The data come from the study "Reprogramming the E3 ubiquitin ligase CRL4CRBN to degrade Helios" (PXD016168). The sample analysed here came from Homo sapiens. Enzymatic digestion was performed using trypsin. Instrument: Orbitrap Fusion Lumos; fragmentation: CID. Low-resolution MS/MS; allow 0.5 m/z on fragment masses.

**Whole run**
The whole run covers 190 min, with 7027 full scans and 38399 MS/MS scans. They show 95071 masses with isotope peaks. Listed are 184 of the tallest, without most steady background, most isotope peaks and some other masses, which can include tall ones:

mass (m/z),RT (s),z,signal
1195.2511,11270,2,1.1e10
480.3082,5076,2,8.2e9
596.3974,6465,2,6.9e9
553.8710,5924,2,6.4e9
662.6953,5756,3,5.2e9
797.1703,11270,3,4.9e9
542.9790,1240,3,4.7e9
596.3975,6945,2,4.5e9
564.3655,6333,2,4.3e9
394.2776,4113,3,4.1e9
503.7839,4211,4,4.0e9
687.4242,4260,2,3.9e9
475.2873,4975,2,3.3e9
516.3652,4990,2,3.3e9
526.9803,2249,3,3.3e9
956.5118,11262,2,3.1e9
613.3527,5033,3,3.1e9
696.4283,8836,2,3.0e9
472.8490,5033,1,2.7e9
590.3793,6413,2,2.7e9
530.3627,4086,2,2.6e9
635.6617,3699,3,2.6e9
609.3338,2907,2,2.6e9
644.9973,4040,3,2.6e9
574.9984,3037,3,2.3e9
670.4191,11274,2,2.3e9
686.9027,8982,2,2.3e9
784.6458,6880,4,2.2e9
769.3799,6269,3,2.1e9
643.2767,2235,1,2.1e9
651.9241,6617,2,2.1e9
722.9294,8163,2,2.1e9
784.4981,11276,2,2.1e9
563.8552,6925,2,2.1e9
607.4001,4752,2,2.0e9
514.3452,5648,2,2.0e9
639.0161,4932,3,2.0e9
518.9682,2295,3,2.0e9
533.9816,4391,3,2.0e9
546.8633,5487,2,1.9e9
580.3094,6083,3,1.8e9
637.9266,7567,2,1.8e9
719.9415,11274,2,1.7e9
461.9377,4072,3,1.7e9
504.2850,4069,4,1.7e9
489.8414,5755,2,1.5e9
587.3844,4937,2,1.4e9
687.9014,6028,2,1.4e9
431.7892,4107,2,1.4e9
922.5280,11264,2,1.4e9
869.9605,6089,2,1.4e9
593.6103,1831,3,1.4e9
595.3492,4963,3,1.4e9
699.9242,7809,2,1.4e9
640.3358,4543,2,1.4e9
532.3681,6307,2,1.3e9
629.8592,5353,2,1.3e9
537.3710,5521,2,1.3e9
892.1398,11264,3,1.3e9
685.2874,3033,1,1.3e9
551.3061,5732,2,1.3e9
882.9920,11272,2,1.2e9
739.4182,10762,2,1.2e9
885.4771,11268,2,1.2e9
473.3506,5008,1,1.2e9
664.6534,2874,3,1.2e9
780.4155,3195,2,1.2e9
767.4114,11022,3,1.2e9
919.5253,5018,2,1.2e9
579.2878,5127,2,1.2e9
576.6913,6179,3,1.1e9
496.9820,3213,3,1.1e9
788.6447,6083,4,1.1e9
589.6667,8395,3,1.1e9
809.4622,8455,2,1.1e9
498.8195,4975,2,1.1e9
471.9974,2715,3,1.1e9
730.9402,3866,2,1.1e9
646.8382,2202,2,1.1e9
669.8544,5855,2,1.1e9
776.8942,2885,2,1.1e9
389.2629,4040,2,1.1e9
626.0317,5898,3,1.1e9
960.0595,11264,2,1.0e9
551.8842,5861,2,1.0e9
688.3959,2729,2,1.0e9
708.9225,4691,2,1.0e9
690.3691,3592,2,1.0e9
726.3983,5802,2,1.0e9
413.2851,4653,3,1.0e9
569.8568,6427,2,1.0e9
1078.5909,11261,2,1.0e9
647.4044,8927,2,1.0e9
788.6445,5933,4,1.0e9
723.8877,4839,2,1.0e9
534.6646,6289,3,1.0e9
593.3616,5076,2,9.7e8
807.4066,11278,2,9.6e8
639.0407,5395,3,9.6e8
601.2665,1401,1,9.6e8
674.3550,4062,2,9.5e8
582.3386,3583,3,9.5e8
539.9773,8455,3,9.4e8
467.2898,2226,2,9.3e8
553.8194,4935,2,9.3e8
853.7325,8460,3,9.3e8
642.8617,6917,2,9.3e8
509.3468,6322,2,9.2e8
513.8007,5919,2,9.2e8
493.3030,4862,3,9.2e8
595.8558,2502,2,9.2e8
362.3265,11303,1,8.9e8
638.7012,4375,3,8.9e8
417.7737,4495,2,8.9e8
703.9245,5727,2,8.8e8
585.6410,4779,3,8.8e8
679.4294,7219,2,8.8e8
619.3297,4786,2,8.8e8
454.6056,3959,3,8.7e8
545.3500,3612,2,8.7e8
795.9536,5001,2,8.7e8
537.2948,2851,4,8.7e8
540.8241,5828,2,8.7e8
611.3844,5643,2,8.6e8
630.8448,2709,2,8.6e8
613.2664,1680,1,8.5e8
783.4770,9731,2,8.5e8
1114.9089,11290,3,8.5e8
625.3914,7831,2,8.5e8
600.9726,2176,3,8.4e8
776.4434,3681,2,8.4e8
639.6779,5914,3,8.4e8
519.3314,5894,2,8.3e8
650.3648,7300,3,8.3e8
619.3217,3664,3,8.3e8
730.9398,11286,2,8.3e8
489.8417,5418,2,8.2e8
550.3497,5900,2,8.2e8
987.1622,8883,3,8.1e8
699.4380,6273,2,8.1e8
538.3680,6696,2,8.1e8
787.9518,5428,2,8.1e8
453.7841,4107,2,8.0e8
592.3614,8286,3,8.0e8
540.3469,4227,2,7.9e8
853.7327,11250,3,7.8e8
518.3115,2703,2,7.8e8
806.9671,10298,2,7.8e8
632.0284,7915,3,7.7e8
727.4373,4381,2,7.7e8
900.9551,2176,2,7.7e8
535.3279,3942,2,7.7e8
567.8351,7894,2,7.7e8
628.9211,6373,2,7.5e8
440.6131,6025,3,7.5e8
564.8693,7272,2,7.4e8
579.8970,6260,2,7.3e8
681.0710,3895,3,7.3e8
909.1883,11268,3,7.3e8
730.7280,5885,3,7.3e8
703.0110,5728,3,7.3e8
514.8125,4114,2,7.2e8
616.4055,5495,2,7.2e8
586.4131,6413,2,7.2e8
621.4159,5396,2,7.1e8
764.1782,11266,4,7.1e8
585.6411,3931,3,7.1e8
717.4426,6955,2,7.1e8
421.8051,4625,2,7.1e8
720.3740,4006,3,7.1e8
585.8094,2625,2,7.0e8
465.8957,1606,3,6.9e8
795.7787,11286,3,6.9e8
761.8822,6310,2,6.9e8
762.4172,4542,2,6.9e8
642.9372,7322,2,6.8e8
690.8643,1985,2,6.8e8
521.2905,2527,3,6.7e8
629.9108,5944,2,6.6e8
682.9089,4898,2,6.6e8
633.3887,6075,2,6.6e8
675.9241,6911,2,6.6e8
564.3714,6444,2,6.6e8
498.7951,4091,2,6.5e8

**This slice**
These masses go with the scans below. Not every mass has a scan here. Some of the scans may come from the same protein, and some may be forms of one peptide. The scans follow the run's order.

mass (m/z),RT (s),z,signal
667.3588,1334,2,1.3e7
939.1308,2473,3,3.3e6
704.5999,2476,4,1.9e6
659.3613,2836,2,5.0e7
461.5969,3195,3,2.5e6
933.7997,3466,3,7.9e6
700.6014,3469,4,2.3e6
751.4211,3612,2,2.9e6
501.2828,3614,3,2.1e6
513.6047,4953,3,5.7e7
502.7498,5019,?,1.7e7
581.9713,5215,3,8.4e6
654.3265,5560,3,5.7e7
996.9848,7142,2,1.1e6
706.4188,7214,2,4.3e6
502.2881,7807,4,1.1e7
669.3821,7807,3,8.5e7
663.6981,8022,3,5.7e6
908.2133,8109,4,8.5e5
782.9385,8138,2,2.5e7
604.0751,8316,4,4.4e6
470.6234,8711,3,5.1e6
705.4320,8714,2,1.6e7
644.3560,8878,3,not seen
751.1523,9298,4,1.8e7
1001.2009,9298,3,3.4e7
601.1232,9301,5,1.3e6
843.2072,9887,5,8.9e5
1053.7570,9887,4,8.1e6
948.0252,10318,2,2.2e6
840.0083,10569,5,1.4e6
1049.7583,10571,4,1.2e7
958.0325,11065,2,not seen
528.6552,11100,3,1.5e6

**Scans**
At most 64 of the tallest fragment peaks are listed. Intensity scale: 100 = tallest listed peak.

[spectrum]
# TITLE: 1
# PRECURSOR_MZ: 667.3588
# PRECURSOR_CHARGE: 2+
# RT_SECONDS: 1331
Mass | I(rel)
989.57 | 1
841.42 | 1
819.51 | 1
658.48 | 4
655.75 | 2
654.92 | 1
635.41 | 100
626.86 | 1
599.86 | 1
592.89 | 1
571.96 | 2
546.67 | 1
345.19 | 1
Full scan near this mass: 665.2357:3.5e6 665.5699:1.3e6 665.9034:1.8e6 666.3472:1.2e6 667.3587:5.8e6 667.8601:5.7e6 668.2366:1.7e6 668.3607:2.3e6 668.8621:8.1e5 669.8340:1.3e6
Peak annotations: prec-H2O^2 = 658.48
Possible peptides:
  [TMT6plex]-DLQM[Oxidation]NQALR - 60%

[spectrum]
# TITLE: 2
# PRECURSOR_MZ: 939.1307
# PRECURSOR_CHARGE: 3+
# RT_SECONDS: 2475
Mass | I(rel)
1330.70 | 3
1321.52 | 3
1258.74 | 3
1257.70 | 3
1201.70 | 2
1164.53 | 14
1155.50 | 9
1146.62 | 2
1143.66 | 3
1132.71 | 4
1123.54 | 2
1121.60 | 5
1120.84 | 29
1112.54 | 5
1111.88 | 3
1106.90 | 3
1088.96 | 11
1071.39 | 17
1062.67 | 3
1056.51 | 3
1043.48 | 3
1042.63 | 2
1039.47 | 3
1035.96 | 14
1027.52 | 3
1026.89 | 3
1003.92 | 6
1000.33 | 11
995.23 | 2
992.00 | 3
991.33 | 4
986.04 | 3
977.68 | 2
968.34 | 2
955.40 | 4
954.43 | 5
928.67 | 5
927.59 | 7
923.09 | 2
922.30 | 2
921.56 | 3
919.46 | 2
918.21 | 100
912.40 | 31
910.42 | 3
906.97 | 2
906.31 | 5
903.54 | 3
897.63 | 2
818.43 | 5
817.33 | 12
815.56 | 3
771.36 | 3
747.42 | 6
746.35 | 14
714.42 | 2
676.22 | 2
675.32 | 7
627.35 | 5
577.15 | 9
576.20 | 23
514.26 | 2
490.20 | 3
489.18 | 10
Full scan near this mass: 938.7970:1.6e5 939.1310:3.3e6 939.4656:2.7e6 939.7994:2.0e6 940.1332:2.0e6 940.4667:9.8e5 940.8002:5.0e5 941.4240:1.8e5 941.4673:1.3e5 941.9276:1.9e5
Peak annotations: b19^2 = 1120.84, y5 = 576.20, b18^2 = 1071.39, b17^2 = 1035.96, y7 = 746.35, b20^2 = 1164.53, y8 = 817.33, b16^2 = 1000.33, y4 = 489.18, b20-NH3^2 or b20-H2O^2 = 1155.50, y5+i = 577.15, y6 = 675.32, y7+i = 747.42, y9 = 954.43, b4 = 627.35, y8+i = 818.43, y9+i = 955.40, b9 = 1143.66, b10 = 1257.70, b10+i = 1258.74, y4+i = 490.20, b3 = 514.26, b5 = 714.42, y6+i = 676.22, b8 = 1042.63
Possible peptides:
  [TMT6plex]-GQVLSTINTNQM[Oxidation]NNTHAAVSPC[Carbamidomethyl]GR - 99%

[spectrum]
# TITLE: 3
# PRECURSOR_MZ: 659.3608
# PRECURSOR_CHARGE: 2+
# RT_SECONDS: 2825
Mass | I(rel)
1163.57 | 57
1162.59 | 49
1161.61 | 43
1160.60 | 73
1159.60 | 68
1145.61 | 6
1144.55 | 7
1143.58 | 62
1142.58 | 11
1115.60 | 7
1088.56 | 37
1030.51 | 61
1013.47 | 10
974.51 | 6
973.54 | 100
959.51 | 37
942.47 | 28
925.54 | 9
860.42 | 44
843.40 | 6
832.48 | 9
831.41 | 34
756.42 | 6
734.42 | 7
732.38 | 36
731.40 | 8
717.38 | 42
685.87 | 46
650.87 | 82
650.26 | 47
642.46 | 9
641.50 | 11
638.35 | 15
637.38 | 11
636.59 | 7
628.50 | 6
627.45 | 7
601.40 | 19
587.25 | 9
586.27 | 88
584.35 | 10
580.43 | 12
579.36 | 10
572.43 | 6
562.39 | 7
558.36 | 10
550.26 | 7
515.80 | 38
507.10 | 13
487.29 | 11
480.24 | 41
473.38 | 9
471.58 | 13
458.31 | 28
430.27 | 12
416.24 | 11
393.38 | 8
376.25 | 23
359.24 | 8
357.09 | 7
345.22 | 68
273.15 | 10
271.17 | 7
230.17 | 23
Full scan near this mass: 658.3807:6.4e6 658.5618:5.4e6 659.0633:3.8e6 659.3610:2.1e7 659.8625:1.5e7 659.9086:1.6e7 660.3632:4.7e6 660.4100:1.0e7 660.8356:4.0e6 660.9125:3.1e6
Peak annotations: y8 = 973.54, b3 = 586.27, b1 = 345.22, b8 = 1143.58, b7 = 1030.51, prec-H2O^2 = 650.26, y7 = 860.42, b4 = 717.38, b6 = 959.51, y6 = 732.38, b5 = 831.41, b6-NH3 = 942.47, b2 = 458.31, y5 = 601.40, a2 = 430.27, y4 = 487.29, a3 = 558.36, b7-NH3 = 1013.47, y5-NH3 = 584.35, b3+i = 587.25, b5+i = 832.48, y3 = 359.24, y2-NH3 = 271.17, a8 = 1115.60, b8+i = 1144.55, y8+i = 974.51, y7-NH3 = 843.40
Possible peptides:
  [TMT6plex]-DLQMNQALR - 99%

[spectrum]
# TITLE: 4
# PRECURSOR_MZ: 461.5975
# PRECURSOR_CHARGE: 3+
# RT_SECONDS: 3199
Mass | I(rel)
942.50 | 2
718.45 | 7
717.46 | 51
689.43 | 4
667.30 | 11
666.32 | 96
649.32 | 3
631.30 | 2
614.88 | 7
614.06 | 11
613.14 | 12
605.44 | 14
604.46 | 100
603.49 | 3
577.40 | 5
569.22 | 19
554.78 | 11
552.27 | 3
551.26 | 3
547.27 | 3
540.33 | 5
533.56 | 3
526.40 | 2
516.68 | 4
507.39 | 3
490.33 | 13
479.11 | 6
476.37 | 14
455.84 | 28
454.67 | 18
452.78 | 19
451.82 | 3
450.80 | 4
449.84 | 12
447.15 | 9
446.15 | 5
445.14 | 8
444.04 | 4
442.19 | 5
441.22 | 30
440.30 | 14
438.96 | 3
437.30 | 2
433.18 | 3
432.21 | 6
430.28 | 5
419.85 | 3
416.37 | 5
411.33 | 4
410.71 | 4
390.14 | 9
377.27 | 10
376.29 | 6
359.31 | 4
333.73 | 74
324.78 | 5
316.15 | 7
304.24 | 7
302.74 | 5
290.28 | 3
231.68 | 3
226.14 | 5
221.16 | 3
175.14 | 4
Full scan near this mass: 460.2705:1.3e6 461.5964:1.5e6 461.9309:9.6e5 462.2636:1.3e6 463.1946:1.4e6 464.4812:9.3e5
Peak annotations: b3 = 604.46, y5 = 666.32, y5^2 = 333.73, b4 = 717.46, y3 = 441.22, prec-H2O^3 = 455.84, y4 = 569.22, b3+i = 605.44, b2 = 490.33, y5+i = 667.30, b1 = 377.27, y6^2 = 390.14, y7^2 = 447.15, b4+i = 718.45, y2 = 304.24, y3+i = 442.19, b7^2 = 540.33, y1 = 175.14, b4^2 = 359.31, y5-NH3 = 649.32, y4-H2O = 551.26, y3^2 = 221.16, b6 = 942.50
Possible peptides:
  [TMT6plex]-FLNLPQHER - 99%

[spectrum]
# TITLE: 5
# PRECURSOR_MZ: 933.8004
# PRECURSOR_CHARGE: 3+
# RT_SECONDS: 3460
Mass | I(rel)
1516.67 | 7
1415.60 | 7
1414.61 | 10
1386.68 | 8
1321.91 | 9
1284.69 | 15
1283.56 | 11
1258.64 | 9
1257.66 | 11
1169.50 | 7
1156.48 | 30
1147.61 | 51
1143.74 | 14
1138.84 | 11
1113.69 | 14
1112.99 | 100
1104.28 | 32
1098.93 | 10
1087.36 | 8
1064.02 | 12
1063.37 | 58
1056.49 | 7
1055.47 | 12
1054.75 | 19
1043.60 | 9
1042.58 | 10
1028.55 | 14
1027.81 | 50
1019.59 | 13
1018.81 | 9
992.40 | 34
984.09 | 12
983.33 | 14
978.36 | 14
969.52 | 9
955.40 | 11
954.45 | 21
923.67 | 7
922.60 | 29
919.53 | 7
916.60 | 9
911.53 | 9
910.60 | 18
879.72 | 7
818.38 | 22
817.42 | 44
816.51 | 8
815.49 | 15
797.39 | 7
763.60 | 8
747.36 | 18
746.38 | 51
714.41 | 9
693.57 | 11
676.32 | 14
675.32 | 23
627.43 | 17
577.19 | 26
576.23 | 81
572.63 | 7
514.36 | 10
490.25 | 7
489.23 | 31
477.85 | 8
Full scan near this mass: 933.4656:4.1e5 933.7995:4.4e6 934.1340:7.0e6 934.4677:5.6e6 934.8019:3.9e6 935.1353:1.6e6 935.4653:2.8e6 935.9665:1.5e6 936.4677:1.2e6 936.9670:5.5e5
Compared with scan 2, the neutral mass is about 15.99 Da lighter. The peaks in common include that scan's b8, b10, y4, y5, y6, y7, y8 and y9. Moved by the same mass, divided by the ion's charge: scan 2's b16^2 to 992.40, b17^2 to 1027.81, b18^2 to 1063.37, b19^2 to 1112.99, b20^2 to 1156.48.
Peak annotations: b19^2 = 1112.99, y5 = 576.23, b18^2 = 1063.37, y7 = 746.38, b17^2 = 1027.81, y8 = 817.42, b16^2 = 992.40, y4 = 489.23, b20^2 = 1156.48, y5+i = 577.19, y6 = 675.32, y8+i = 818.38, y9 = 954.45, y7+i = 747.36, b7-H2O = 910.60, b4 = 627.43, b22^2 = 1284.69, b6 = 815.49, y21^2 or b9 = 1143.74, y10 = 1055.47, b10 = 1257.66, y9+i = 955.40, y12 = 1283.56, b11^2 = 693.57, b3 = 514.36, y13 = 1414.61, b8 = 1042.58, b10+i = 1258.64, b5 = 714.41, b6+i = 816.51, y9^2 = 477.85, y20^2 = 1087.36, y10+i = 1056.49, y11 = 1169.50, y13+i = 1415.60, b6-H2O = 797.39, y16^2 = 879.72, y4+i = 490.25, b12 = 1516.67
Possible peptides:
  [TMT6plex]-GQVLSTINTNQMNNTHAAVSPC[Carbamidomethyl]GR - 99%

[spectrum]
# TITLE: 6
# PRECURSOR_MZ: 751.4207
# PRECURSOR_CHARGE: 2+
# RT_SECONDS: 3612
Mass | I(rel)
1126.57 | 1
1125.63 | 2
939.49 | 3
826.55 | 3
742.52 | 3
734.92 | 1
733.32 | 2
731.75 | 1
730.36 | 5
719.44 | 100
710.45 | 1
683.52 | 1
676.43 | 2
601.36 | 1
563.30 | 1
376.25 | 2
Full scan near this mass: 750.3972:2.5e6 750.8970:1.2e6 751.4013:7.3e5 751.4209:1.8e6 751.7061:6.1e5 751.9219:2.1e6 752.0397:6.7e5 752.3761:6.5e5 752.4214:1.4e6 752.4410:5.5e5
Peak annotations: a5 = 719.44, b5-NH3 = 730.36, y6 = 939.49, prec-H2O^2 = 742.52, y5 = 826.55, y1 = 376.25, b4 = 676.43, b3 = 563.30, b8 = 1126.57
Possible peptides:
  [TMT6plex]-M[Oxidation]SVLASYEK[TMT6plex] - 90%

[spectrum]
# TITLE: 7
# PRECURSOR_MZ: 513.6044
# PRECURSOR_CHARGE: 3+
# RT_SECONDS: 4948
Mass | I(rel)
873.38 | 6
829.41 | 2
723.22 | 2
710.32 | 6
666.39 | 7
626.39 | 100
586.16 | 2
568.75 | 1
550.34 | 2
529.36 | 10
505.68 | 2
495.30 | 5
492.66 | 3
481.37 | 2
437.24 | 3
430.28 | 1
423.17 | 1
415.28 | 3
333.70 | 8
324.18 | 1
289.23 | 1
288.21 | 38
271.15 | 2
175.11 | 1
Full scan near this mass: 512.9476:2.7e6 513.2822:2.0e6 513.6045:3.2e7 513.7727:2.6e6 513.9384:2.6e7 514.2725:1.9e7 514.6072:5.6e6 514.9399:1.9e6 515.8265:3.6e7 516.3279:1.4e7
Peak annotations: b8^2 = 626.39, y2 = 288.21, b3 = 529.36, b4^2 = 333.70, b4 = 666.39, y6 = 873.38, y5 = 710.32, b6^2 = 495.30, b5^2 = 415.28, y6^2 = 437.24, y4 = 550.34, b2 = 430.28, y1 = 175.11
Possible peptides:
  [TMT6plex]-SLVHYC[Carbamidomethyl]FDLR - 99%

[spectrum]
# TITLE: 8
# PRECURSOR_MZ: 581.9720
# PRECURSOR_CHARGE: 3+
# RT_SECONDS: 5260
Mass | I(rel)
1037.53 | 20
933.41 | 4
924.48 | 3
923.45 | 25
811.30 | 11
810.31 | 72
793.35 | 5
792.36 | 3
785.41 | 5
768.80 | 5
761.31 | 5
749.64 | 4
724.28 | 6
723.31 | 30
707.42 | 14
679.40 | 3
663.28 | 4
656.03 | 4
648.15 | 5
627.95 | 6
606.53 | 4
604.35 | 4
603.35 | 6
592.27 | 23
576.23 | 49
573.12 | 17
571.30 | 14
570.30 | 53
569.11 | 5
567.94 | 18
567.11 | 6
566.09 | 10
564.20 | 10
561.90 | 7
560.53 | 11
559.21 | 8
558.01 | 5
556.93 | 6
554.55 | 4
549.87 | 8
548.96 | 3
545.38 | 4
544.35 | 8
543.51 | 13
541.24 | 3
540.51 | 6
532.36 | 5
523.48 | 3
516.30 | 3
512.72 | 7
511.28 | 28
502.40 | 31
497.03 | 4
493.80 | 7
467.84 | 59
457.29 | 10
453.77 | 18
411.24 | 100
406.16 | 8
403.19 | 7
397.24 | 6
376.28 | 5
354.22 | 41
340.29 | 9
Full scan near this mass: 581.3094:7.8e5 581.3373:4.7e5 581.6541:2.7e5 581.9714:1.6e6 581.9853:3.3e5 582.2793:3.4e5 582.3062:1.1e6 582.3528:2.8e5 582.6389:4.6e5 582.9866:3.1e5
Peak annotations: b5^2 = 411.24, y6 = 810.31, b6^2 = 467.84, b3 = 570.30, prec-H2O^3 = 576.23, b4^2 = 354.22, b7-H2O^2 = 502.40, y5 = 723.31, b7^2 = 511.28, y7 = 923.45, y4 = 592.27, y8 = 1037.53, b8-H2O^2 = 567.94, b4 = 707.42, b3+i = 571.30, y6+i = 811.30, b2 = 457.29, y3 = 406.16, y5+i = 724.28, b11^2 = 785.41, y6-H2O = 792.36, y7+i = 924.48
Possible peptides:
  [TMT6plex]-QVLHNLSMWC[Carbamidomethyl]AR - 99%

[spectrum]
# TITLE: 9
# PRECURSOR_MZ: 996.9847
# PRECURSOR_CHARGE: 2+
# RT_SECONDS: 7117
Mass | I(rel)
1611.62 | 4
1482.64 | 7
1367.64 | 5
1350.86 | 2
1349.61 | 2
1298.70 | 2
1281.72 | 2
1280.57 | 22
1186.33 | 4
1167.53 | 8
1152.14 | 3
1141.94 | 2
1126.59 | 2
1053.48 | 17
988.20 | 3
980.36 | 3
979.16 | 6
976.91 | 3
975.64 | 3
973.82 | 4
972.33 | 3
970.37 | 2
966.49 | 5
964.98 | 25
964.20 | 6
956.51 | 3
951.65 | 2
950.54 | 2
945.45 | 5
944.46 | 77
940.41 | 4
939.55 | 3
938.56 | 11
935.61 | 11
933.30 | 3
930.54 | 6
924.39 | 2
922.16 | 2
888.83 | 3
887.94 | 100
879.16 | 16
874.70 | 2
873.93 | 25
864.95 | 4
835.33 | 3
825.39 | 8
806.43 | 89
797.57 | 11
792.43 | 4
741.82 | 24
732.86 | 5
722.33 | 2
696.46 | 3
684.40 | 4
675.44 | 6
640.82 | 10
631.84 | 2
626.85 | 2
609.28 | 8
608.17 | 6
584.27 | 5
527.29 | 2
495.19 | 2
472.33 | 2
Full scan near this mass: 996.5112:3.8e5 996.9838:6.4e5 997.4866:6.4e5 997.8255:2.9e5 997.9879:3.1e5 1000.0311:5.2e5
Peak annotations: b13^2 = 887.94, b12^2 = 806.43, b14^2 = 944.46, b11^2 = 741.82, b9 = 1280.57, b7 = 1053.48, b6 = 938.56, b14-H2O^2 = 935.61, b12-H2O^2 or a5 = 797.57, b9^2 = 640.82, b3 = 609.28, b5 = 825.39, b8 = 1167.53, b11 = 1482.64, y5-H2O = 608.17, b10 = 1367.64, y8 = 940.41, b12 = 1611.62, b6+i = 939.55, b4 = 696.46, b9+i = 1281.72, b10-H2O = 1349.61, b2 = 472.33
Possible peptides:
  [TMT6plex]-ELHSELDNLSDEYLS - 99%

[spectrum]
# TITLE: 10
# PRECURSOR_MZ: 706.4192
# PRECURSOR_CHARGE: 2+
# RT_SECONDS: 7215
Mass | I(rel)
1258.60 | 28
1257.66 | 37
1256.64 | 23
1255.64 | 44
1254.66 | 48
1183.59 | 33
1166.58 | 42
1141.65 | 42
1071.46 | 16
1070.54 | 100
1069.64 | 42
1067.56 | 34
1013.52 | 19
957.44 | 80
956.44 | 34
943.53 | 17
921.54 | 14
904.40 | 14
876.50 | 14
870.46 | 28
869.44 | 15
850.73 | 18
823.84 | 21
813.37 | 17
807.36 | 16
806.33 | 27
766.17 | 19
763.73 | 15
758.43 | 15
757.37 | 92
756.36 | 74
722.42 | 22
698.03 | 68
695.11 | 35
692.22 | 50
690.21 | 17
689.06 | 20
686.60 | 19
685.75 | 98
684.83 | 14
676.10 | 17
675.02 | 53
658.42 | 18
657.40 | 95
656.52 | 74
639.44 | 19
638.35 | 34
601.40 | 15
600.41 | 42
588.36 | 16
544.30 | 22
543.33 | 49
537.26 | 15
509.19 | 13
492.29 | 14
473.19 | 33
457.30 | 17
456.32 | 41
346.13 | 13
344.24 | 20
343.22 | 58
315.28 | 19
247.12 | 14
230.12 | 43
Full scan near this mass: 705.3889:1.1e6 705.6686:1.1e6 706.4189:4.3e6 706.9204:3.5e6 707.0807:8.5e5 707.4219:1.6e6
Peak annotations: y6 = 756.36, b4 = 656.52, b1 = 343.22, b3 = 543.33, y9 = 1069.64, b2 = 456.32, y8 = 956.44, b4-H2O = 638.35, b3+i = 544.30, b4-H2O+i = 639.44, a1 = 315.28, b2+i = 457.30, y7 = 869.44
Possible peptides:
  [TMT6plex]-LLSLPMQQPR - 90%

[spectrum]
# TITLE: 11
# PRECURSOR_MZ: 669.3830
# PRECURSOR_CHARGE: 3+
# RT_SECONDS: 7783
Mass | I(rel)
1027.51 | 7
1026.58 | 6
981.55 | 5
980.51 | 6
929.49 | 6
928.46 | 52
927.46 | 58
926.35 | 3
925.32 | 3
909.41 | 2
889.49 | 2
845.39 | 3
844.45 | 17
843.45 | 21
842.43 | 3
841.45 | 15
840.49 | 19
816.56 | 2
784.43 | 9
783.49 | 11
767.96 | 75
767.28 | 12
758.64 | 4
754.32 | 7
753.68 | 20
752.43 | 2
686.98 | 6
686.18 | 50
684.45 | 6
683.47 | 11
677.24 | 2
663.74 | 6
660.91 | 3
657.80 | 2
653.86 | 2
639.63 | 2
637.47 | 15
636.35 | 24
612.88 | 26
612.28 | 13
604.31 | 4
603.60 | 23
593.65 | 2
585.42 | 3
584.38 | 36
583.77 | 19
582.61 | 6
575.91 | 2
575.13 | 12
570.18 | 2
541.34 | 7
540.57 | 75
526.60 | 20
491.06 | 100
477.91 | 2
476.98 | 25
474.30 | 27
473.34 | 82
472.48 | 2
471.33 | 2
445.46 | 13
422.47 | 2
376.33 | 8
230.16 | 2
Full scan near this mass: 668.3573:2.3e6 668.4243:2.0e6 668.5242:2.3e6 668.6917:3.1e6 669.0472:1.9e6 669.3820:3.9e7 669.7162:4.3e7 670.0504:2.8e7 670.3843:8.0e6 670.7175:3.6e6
Peak annotations: b6^2 = 491.06, y2 = 473.34, b7^2 = 540.57, y6 = 927.46, b10^2 = 686.18, b3 = 584.38, y2+i = 474.30, y3 = 636.35, b9-H2O^2 = 603.60, b5 = 843.45, b8^2 = 583.77, y5 = 840.49, b9^2 = 612.28, b11^2 = 767.28, b4 = 683.47, y4 = 783.49, y1 = 376.33, b4+i = 684.45, y7 = 1026.58, b6 = 980.51, b3+i = 585.42, b2 = 471.33
Possible peptides:
  [TMT6plex]-LQLVC[Carbamidomethyl]HVSGFYPK[TMT6plex] - 99%

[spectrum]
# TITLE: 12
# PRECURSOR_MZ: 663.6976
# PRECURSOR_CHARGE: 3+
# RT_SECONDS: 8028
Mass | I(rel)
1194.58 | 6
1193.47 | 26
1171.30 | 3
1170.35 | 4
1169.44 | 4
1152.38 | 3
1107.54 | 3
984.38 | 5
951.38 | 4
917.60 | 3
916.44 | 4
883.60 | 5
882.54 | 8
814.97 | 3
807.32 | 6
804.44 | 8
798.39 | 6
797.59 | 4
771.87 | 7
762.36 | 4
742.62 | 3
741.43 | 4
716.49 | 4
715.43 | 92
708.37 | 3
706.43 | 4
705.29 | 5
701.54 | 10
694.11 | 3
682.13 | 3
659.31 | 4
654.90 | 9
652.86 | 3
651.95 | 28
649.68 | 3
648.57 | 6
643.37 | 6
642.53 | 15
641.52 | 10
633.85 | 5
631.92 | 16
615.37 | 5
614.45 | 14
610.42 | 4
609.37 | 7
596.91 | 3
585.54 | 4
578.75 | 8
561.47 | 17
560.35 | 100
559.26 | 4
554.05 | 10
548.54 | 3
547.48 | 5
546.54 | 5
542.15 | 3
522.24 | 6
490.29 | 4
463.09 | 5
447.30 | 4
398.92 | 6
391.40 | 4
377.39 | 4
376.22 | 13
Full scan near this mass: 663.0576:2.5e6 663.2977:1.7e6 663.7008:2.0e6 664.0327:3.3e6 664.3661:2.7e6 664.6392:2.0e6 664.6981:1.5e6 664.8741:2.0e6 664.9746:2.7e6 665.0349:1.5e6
Peak annotations: y3 = 560.35, b12^2 = 715.43, b10 = 1193.47, y3+i = 561.47, y4-NH3 or y11^2 = 642.53, y1 = 376.22, y4-H2O = 641.52, b5 = 804.44, b10+i = 1194.58, b4 = 705.29, b6 = 951.38, y1+i = 377.39, y4 = 659.31, y14^2 = 814.97
Possible peptides:
  [TMT6plex]-MWSAVFGGGAHVPSK[TMT6plex] - 99%

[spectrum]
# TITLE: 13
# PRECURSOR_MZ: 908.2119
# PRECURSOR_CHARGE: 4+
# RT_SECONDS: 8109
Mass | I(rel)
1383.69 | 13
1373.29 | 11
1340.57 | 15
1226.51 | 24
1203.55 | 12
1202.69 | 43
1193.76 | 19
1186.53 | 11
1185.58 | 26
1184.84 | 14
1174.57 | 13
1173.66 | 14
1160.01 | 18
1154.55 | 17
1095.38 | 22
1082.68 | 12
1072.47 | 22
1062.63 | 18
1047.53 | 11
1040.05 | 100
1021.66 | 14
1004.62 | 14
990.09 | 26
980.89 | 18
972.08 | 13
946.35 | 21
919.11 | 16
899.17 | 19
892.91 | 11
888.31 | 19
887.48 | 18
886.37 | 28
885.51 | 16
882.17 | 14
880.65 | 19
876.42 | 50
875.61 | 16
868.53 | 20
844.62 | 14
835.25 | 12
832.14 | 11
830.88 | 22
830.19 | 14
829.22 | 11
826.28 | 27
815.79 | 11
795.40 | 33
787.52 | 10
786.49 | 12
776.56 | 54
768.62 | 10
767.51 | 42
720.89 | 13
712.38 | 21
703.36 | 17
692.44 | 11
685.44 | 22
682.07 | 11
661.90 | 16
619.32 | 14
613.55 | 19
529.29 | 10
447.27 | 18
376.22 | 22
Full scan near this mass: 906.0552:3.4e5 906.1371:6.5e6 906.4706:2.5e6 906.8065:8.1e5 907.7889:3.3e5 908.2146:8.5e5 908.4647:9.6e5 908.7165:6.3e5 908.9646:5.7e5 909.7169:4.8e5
Peak annotations: y17^2 = 1040.05, b11^2 = 776.56, b19^2 = 1202.69, b11-H2O^2 = 767.51, b6 = 886.37, b8 = 1185.58, b15^2 = 990.09, y9 = 1226.51, b7 = 1072.47, y1 = 376.22, y4 = 685.44, b10^2 = 712.38, b14^2 = 946.35, y2 = 447.27, b15-H2O^2 = 980.89, b6+i = 887.48, y19^2 = 1154.55, y6 = 885.51, b9^2 = 661.90, b13^2 = 882.17, b3 = 619.32, y5 = 786.49, b22^2 = 1373.29, b8+i = 1186.53
Possible peptides:
  [TMT6plex]-EMEPLGWIHTQPNESPQLSPQ[Deamidated]DVTTHAK[TMT6plex] - 65%
  [TMT6plex]-EMEPLGWIHTQPNESPQ[Deamidated]LSPQDVTTHAK[TMT6plex] - 20%
  [TMT6plex]-EMEPLGWIHTQPN[Deamidated]ESPQLSPQDVTTHAK[TMT6plex] - 5%
The fragments leave the site open.

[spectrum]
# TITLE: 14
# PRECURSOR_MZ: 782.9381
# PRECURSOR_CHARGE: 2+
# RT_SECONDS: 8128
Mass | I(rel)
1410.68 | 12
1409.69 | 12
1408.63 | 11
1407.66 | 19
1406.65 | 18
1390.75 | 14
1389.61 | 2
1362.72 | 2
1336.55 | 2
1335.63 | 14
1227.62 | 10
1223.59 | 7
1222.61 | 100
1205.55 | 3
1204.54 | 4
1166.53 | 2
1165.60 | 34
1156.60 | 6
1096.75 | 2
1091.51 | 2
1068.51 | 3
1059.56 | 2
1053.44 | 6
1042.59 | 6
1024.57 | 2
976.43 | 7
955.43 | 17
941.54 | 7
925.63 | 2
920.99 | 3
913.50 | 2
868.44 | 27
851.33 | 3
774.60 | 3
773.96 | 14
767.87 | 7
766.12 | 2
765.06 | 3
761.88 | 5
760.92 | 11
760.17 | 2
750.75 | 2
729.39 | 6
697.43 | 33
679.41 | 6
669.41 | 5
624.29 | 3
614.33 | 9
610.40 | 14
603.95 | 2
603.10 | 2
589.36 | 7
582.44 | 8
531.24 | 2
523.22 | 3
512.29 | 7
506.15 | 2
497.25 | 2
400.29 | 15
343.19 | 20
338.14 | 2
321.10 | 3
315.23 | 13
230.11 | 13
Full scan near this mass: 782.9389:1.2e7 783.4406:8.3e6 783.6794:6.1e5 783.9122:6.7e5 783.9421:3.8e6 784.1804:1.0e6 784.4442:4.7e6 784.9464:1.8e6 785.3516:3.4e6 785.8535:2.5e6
Peak annotations: y11 = 1222.61, y10 = 1165.60, b5 = 697.43, y7 = 868.44, b1 = 343.19, y8 = 955.43, b2 = 400.29, b11 = 1390.75, b4 = 610.40, prec-H2O^2 = 773.96, a1 = 315.23, b10 = 1227.62, a4 = 582.44, y11+i = 1223.59, b7 = 941.54, b8 = 1042.59, b9 = 1156.60, b5-H2O = 679.41, a5 = 669.41, y11-H2O = 1204.54, y5 = 624.29, y4 = 523.22, y9 = 1068.51, y7-NH3 = 851.33, y2-NH3 = 321.10, a7 = 913.50, y4-NH3 = 506.15, a11 = 1362.72, y10+i = 1166.53, b3 = 497.25, y2 = 338.14, b8-H2O = 1024.57
Possible peptides:
  [TMT6plex]-IGPLSPFTNAYR - 99%

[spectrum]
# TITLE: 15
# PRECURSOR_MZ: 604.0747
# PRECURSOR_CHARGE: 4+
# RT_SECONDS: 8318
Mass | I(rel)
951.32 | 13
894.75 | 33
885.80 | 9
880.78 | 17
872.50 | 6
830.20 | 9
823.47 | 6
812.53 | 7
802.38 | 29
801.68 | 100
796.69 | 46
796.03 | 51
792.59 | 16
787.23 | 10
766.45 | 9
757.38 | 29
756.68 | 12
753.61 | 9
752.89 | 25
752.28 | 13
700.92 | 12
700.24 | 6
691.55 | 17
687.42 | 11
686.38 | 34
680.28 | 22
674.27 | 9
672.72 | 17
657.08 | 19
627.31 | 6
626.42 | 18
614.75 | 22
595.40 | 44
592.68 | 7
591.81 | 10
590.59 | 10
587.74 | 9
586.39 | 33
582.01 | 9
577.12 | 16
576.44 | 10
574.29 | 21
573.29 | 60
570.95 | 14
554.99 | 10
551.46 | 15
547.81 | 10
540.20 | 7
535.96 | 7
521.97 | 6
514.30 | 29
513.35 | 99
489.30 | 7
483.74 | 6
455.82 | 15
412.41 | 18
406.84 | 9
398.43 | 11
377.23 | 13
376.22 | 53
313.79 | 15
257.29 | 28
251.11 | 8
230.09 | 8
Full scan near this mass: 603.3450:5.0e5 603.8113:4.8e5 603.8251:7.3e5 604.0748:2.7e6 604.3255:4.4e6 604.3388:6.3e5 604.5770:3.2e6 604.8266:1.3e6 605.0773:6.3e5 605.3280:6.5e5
Peak annotations: b12^2 = 801.68, y2 = 513.35, b3 = 573.29, y1 = 376.22, y11^2 = 796.03, b4 = 686.38, b13^2 = 894.75, y2+i = 514.30, y2^2 = 257.29, b3+i = 574.29, b9^2 = 657.08, y3 = 626.42, b5^2 = 412.41, y3^2 = 313.79, b6^2 = 455.82, y7^2 = 551.46, y1+i = 377.23, y10^2 = 752.28, b4+i = 687.42, y4^2 = 406.84, y4 = 812.53, b7^2 = 535.96, b10^2 = 700.24, y3+i = 627.31, b5 = 823.47
Possible peptides:
  [TMT6plex]-TLELHSC[Carbamidomethyl]EISMAWLHK[TMT6plex] - 99%

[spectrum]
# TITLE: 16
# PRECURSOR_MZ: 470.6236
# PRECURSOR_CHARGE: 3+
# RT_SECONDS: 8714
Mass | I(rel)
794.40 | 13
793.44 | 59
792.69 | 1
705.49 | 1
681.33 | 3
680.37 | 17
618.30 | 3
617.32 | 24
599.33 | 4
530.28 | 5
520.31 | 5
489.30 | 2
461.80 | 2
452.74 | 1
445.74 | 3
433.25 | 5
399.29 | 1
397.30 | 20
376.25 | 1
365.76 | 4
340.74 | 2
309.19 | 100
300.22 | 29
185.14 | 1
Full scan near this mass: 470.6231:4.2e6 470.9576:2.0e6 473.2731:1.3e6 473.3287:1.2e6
Peak annotations: y4^2 = 309.19, b5 = 793.44, y4-H2O^2 = 300.22, y4 = 617.32, b5^2 = 397.30, b4 = 680.37, b5+i = 794.40, y3 = 520.31, y2 = 433.25, y4-H2O = 599.33, y5^2 = 365.76, y4+i = 618.30, b6^2 = 445.74, b4+i = 681.33, y1 = 376.25
Possible peptides:
  [TMT6plex]-FFGVIPSGK[TMT6plex] - 99%

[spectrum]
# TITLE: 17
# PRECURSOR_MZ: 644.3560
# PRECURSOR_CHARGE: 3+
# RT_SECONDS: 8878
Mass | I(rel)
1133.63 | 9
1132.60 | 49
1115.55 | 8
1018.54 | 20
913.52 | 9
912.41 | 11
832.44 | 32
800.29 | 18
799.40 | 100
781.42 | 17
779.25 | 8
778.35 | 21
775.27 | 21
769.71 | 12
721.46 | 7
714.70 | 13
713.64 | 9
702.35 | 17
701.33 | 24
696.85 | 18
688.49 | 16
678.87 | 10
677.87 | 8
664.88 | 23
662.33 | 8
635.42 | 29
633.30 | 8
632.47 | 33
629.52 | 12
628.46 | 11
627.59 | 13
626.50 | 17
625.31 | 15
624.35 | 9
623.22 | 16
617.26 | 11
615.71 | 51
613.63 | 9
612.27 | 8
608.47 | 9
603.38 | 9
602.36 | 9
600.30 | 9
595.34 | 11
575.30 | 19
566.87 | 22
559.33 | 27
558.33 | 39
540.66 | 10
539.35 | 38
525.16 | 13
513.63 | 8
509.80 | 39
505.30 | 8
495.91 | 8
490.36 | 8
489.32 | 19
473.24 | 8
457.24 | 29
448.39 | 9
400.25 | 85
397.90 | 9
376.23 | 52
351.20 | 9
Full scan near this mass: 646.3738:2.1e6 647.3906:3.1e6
Peak annotations: y4 = 799.40, y4^2 = 400.25, y1 = 376.23, b9^2 = 615.71, b8 = 1132.60, b7^2 = 509.80, y2 = 539.35, b6 = 832.44, y8^2 = 635.42, y5^2 = 457.24, b8^2 = 566.87, b11^2 or y11^2 = 778.35, b7 = 1018.54, b3 = 575.30, y4+i = 800.29, b10^2 = 696.85, y4-H2O = 781.42, y3 = 702.35, y9^2 = 678.87, b8+i = 1133.63, b4 = 662.33, b8-NH3 = 1115.55
Possible peptides:
  [TMT6plex]-M[Oxidation]VVSIGWNPYYK[TMT6plex] - 99%

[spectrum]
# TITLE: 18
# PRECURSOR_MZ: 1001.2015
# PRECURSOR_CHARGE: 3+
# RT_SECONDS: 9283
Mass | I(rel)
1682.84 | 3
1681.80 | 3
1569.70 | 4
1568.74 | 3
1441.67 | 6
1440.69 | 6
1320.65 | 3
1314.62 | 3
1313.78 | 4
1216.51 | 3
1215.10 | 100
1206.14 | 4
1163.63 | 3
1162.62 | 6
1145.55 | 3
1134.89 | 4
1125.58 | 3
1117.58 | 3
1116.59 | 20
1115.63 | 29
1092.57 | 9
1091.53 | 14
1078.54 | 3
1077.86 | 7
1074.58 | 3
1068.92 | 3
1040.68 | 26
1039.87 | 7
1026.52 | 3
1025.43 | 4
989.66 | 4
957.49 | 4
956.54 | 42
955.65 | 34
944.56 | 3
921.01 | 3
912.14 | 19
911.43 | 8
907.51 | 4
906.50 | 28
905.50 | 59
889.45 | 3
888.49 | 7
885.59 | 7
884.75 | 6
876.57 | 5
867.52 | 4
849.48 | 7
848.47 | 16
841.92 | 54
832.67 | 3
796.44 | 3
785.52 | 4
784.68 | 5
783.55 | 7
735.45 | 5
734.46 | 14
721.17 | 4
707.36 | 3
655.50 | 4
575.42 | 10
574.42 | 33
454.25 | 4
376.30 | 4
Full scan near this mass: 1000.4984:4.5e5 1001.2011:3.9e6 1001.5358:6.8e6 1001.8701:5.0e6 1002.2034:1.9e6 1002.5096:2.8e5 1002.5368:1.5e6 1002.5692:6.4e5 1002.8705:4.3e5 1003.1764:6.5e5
Peak annotations: b21^2 = 1215.10, y6 = 905.50, b13^2 = 841.92, b7 = 955.65, y3 = 574.42, b8 = 1115.63, y6+i = 906.50, b8+i = 1116.59, y5 = 848.47, y4 = 734.46, y8 = 1091.53, y3+i = 575.42, y8+i = 1092.57, y5+i = 849.48, b19^2 = 1077.86, y6-NH3 = 888.49, b5 = 783.55, b11+i = 1441.67, b11 = 1440.69, y9 = 1162.62, y4+i = 735.45, b4 = 655.50, b2-NH3 = 454.25, b23^2 = 1313.78, b12+i = 1569.70, y1 = 376.30, b6-NH3 = 867.52, b12 = 1568.74, y9+i = 1163.63, y6-NH3+i = 889.45, b13+i = 1682.84, b13 = 1681.80, y11 = 1320.65, y8-NH3 = 1074.58
Possible peptides:
  [TMT6plex]-IQALQTAC[Carbamidomethyl]PDLQLSAASVGNC[Carbamidomethyl]PTK[TMT6plex] - 99%

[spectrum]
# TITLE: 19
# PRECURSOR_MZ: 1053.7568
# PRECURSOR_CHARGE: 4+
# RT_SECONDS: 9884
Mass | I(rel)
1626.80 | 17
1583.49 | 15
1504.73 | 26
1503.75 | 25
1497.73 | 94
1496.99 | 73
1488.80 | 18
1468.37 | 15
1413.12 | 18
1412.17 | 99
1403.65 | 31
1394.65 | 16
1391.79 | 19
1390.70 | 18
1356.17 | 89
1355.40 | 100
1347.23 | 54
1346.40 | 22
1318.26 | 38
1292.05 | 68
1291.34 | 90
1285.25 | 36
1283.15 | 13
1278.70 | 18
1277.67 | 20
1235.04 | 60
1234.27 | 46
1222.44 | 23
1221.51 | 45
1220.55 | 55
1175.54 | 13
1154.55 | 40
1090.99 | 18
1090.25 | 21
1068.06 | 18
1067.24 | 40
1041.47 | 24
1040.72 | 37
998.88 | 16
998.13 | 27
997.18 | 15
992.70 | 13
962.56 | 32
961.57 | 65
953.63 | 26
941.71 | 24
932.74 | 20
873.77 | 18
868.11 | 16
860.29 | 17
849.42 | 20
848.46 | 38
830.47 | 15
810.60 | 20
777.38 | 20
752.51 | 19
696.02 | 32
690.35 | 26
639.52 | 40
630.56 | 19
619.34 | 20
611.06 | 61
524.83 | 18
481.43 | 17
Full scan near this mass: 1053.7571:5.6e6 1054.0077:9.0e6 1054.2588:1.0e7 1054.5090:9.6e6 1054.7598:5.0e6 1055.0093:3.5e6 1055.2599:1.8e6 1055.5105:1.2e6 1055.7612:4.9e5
Peak annotations: y24^2 = 1355.40, y23^2 = 1291.34, b25^2 = 1496.99, b7 = 961.57, y11^2 = 611.06, y11 = 1220.55, y22^2 = 1234.27, y11+i = 1221.51, b6 = 848.46, y19^2 = 1040.72, b7+i = 962.56, b23^2 = 1403.65, b4 = 690.35, b12+i = 1504.73, b15^2 = 953.63, b12 = 1503.75, y25^3 = 941.71, y20^2 = 1090.25, b5 = 777.38, b10 = 1277.67, y15^2 = 810.60, y17^2 = 932.74, b6+i = 849.42, b3 = 619.34, b12^2 = 752.51, b11+i = 1391.79, b10+i = 1278.70, b11 = 1390.70, b7^2 = 481.43, b23-H2O^2 = 1394.65, y16^2 = 868.11, y26^2 = 1468.37, y18^2 = 997.18, b6-H2O = 830.47
Possible peptides:
  [TMT6plex]-ELFASALSNDLLQNC[Carbamidomethyl]QVSEEDGRGEPAM[Oxidation]ESSQIVSR - 99%

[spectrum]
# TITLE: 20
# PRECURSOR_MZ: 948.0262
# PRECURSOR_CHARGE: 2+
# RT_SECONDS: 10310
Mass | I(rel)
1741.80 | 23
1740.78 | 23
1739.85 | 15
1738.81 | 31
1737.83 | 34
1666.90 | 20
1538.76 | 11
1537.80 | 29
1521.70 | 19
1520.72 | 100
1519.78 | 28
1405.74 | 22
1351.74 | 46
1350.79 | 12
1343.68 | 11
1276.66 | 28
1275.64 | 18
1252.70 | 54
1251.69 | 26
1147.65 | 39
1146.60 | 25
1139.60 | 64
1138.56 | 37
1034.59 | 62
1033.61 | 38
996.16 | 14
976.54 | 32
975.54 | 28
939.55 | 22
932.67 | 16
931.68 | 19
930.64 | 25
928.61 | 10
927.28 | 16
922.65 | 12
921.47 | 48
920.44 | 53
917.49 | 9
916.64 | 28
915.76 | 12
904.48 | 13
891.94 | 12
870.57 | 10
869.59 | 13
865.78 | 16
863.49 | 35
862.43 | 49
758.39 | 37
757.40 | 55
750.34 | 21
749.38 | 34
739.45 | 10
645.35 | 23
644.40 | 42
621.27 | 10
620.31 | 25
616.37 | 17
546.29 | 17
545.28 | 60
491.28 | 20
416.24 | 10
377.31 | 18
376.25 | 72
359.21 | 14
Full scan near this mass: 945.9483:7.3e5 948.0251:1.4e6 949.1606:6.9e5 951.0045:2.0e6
Peak annotations: y1 = 376.25, b3 = 545.28, b5 = 757.40, b6 = 920.44, y5 = 862.43, b4 = 644.40, b7 = 1033.61, y7 = 1138.56, y4 = 749.38, y6 = 975.54, b11 = 1519.78, y8 = 1251.69, b8 = 1146.60, y3 = 620.31, b4+i = 645.35, y4+i = 750.34, y2 = 491.28, y1+i = 377.31, b9 = 1275.64, b3+i = 546.29, a4 = 616.37, b1 = 359.21, y9 = 1350.79, y3+i = 621.27, b5-H2O = 739.45, b2 = 416.24
Possible peptides:
  [TMT6plex]-EGEVLYIIEEDK[TMT6plex] - 99%

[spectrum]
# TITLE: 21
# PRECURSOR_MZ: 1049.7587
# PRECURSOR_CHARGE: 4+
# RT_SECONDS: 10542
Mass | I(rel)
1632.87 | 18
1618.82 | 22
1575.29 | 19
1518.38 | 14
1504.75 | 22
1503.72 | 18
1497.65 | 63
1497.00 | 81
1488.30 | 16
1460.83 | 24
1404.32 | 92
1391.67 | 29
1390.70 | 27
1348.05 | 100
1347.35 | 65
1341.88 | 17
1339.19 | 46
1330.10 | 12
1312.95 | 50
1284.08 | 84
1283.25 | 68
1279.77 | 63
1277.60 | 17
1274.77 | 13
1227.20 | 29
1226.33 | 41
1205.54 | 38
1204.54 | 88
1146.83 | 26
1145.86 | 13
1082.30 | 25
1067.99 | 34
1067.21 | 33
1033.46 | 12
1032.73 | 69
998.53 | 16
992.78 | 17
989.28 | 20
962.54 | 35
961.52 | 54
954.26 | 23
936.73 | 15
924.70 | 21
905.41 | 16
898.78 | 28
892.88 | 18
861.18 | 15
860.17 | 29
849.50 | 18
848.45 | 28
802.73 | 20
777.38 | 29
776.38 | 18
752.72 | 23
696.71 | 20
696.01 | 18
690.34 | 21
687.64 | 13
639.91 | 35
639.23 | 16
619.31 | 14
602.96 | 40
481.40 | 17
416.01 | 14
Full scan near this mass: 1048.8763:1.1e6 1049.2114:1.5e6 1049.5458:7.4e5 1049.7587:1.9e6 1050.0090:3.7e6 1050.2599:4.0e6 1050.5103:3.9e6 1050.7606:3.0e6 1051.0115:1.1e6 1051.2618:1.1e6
Against scan 19, this peptide measures about 15.99 Da lighter. Recurring here: scan 19's b4, b5, b6, b7, b7^2, b10, b12 and b25^2. Moved by the same mass, divided by the ion's charge: that scan's y11 to 1204.54, y11^2 to 602.96, y16^2 to 860.17, y17^2 to 924.70, y18^2 to 989.28.
Peak annotations: y11 = 1204.54, b25^2 = 1497.00, y19^2 = 1032.73, y23^2 = 1283.25, y24^2 = 1347.35, b7 = 961.52, y22^2 = 1226.33, y11^2 = 602.96, y11+i = 1205.54, b7+i = 962.54, b17^2 = 1067.21, b5 = 777.38, y16^2 = 860.17, b6 = 848.45, y13 or b11 = 1390.70, y20^2 = 1082.30, y17^2 = 924.70, b4 = 690.34, y18^2 = 989.28, y13^2 or b11^2 = 696.01, b12 = 1503.72, y7 = 776.38, b6+i = 849.50, b7^2 = 481.40, b10 = 1277.60, y8 = 905.41, b3 = 619.31, y21^2 = 1145.86
Possible peptides:
  [TMT6plex]-ELFASALSNDLLQNC[Carbamidomethyl]QVSEEDGRGEPAMESSQIVSR - 99%

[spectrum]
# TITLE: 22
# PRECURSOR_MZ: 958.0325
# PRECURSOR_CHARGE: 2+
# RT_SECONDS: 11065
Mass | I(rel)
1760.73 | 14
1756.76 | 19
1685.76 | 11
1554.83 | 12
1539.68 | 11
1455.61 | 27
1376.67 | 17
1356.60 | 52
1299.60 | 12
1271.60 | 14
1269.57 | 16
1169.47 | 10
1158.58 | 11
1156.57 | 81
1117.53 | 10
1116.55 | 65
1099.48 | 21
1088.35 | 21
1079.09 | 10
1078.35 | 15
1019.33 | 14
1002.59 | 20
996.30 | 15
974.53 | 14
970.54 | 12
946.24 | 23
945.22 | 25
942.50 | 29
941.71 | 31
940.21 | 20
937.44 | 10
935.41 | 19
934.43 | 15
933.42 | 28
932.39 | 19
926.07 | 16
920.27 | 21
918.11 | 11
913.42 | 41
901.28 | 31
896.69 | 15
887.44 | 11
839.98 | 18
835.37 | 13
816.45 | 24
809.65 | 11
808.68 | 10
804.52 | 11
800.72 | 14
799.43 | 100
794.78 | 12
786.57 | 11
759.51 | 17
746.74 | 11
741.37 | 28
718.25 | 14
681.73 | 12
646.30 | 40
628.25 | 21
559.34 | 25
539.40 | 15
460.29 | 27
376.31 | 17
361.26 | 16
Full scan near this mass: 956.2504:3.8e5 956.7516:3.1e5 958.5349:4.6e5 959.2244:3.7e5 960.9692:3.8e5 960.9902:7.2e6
Relative to scan 17, the neutral mass is about 16.00 Da lighter. Shared peaks include scan 17's y1, y2 and y4. Moved by the same mass: scan 17's b3 to 559.34, b4 to 646.30, b6 to 816.45, b7 to 1002.59, b8 to 1116.55.
Peak annotations: y4 = 799.43, y7 = 1156.57, b8 = 1116.55, y9 = 1356.60, y5 = 913.42, b4 = 646.30, b5-H2O = 741.37, b2 = 460.29, y10 = 1455.61, b3 = 559.34, b6 = 816.45, y6 = 1099.48, b4-H2O = 628.25, b7 = 1002.59, b10 = 1376.67, y1 = 376.31, b5 = 759.51, b1 = 361.26, y8 = 1269.57, y2 = 539.40, a7 = 974.53, y11 = 1554.83, b11 = 1539.68, b8+i = 1117.53
Possible peptides:
  [TMT6plex]-MVVSIGWNPYYK[TMT6plex] - 99%

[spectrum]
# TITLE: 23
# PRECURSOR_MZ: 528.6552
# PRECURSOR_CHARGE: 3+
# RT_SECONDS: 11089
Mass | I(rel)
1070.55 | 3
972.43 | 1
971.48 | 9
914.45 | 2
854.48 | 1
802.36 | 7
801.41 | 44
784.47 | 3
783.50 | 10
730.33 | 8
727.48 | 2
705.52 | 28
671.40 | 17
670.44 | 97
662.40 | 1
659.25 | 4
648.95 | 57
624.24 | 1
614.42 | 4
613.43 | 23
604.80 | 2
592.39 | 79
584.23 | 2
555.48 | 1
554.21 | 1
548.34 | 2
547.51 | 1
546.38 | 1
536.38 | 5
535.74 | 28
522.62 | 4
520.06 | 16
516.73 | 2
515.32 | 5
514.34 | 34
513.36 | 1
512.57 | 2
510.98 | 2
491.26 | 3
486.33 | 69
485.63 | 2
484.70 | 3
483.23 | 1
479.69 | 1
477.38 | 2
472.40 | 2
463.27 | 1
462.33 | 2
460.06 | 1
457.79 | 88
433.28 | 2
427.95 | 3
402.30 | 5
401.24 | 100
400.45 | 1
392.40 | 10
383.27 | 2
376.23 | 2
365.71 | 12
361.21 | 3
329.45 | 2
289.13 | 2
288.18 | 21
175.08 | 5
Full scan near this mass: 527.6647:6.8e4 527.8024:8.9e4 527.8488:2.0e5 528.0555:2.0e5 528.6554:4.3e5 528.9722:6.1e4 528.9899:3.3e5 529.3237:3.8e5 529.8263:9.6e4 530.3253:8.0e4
Peak annotations: y3 = 401.24, y6 = 670.44, b8^2 = 457.79, b11^2 = 592.39, b9^2 = 486.33, b12^2 = 648.95, b7 = 801.41, y4 = 514.34, b13^2 = 705.52, b10^2 or y11^2 = 535.74, y5 = 613.43, y2 = 288.18, y6+i = 671.40, b6^2 = 365.71, y7^2 or b7-H2O^2 = 392.40, y7 = 783.50, b9 = 971.48, b6 = 730.33, b7+i = 802.36, y1 = 175.08, y3+i = 402.30, prec-H2O^3 = 522.62, b5 = 659.25, y5+i = 614.42, y8^2 = 427.95, y7+i = 784.47, b1 = 361.21, b10 = 1070.55, b4-H2O = 584.23, b8 = 914.45, b9+i = 972.43
Possible peptides:
  [TMT6plex]-MGPSGAALGVLILR - 99%

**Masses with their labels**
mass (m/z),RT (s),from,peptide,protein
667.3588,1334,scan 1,[TMT6plex]-DLQM[Oxidation]NQALR (uncertain),"TRAF3IP3, if the peptide is right"
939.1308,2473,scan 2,[TMT6plex]-GQVLSTINTNQM[Oxidation]NNTHAAVSPC[Carbamidomethyl]GR,TBL2
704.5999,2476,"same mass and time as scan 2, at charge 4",[TMT6plex]-GQVLSTINTNQM[Oxidation]NNTHAAVSPC[Carbamidomethyl]GR,TBL2
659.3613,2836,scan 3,[TMT6plex]-DLQMNQALR,TRAF3IP3
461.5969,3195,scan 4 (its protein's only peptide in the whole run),[TMT6plex]-FLNLPQHER,SATB2 (rests on one peptide)
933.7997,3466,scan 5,[TMT6plex]-GQVLSTINTNQMNNTHAAVSPC[Carbamidomethyl]GR,TBL2
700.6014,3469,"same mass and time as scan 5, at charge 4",[TMT6plex]-GQVLSTINTNQMNNTHAAVSPC[Carbamidomethyl]GR,TBL2
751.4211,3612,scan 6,[TMT6plex]-M[Oxidation]SVLASYEK[TMT6plex],ATP13A1
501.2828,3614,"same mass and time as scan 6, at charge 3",[TMT6plex]-M[Oxidation]SVLASYEK[TMT6plex],ATP13A1
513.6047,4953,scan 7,[TMT6plex]-SLVHYC[Carbamidomethyl]FDLR,RFC1
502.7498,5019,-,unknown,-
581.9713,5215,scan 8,[TMT6plex]-QVLHNLSMWC[Carbamidomethyl]AR,RFC1
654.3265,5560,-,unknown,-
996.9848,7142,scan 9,[TMT6plex]-ELHSELDNLSDEYLS,TRAF3IP3
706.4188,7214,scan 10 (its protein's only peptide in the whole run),[TMT6plex]-LLSLPMQQPR,ST3GAL4 (rests on one peptide)
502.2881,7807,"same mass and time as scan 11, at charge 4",[TMT6plex]-LQLVC[Carbamidomethyl]HVSGFYPK[TMT6plex],CD1E (or a close relative)
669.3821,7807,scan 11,[TMT6plex]-LQLVC[Carbamidomethyl]HVSGFYPK[TMT6plex],CD1E (or a close relative)
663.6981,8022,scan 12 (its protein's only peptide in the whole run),[TMT6plex]-MWSAVFGGGAHVPSK[TMT6plex],DMXL1 (rests on one peptide)
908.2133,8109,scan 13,[TMT6plex]-EMEPLGWIHTQPNESPQLSPQ[Deamidated]DVTTHAK[TMT6plex] (site uncertain),PRPF8
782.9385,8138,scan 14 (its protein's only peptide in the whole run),[TMT6plex]-IGPLSPFTNAYR,SUPT3H (rests on one peptide)
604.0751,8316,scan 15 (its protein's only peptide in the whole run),[TMT6plex]-TLELHSC[Carbamidomethyl]EISMAWLHK[TMT6plex],FBXL12 (rests on one peptide)
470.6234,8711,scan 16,[TMT6plex]-FFGVIPSGK[TMT6plex],RFC1
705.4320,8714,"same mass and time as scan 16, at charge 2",[TMT6plex]-FFGVIPSGK[TMT6plex],RFC1
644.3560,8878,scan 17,[TMT6plex]-M[Oxidation]VVSIGWNPYYK[TMT6plex],RFK
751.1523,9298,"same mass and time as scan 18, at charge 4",[TMT6plex]-IQALQTAC[Carbamidomethyl]PDLQLSAASVGNC[Carbamidomethyl]PTK[TMT6plex],PCM1
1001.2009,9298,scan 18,[TMT6plex]-IQALQTAC[Carbamidomethyl]PDLQLSAASVGNC[Carbamidomethyl]PTK[TMT6plex],PCM1
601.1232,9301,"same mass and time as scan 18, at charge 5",[TMT6plex]-IQALQTAC[Carbamidomethyl]PDLQLSAASVGNC[Carbamidomethyl]PTK[TMT6plex],PCM1
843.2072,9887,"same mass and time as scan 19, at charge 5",[TMT6plex]-ELFASALSNDLLQNC[Carbamidomethyl]QVSEEDGRGEPAM[Oxidation]ESSQIVSR,PCM1
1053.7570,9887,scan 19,[TMT6plex]-ELFASALSNDLLQNC[Carbamidomethyl]QVSEEDGRGEPAM[Oxidation]ESSQIVSR,PCM1
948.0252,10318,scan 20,[TMT6plex]-EGEVLYIIEEDK[TMT6plex],FNBP1L
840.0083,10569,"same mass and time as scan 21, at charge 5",[TMT6plex]-ELFASALSNDLLQNC[Carbamidomethyl]QVSEEDGRGEPAMESSQIVSR,PCM1
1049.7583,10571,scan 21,[TMT6plex]-ELFASALSNDLLQNC[Carbamidomethyl]QVSEEDGRGEPAMESSQIVSR,PCM1
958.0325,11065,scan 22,[TMT6plex]-MVVSIGWNPYYK[TMT6plex],RFK
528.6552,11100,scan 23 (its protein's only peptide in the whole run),[TMT6plex]-MGPSGAALGVLILR,STK11IP (rests on one peptide)

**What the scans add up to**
- Scans 3 and 9: 2 peptides of TRAF3-interacting JNK-activating modulator (TRAF3IP3, Q9Y228). These scans cover residues 357-365 and 486-500 of its 551 residues. Scan 1 may belong here too.
- Scans 7, 8 and 16: 3 peptides of Replication factor C subunit 1 (RFC1, P35251). These scans cover residues 6-14, 762-771 and 813-824 of its 1148 residues.
- Scans 18, 19 and 21: 2 peptides of Pericentriolar material 1 protein (PCM1, Q15154). These scans cover residues 173-208 and 763-786 of its 2024 residues.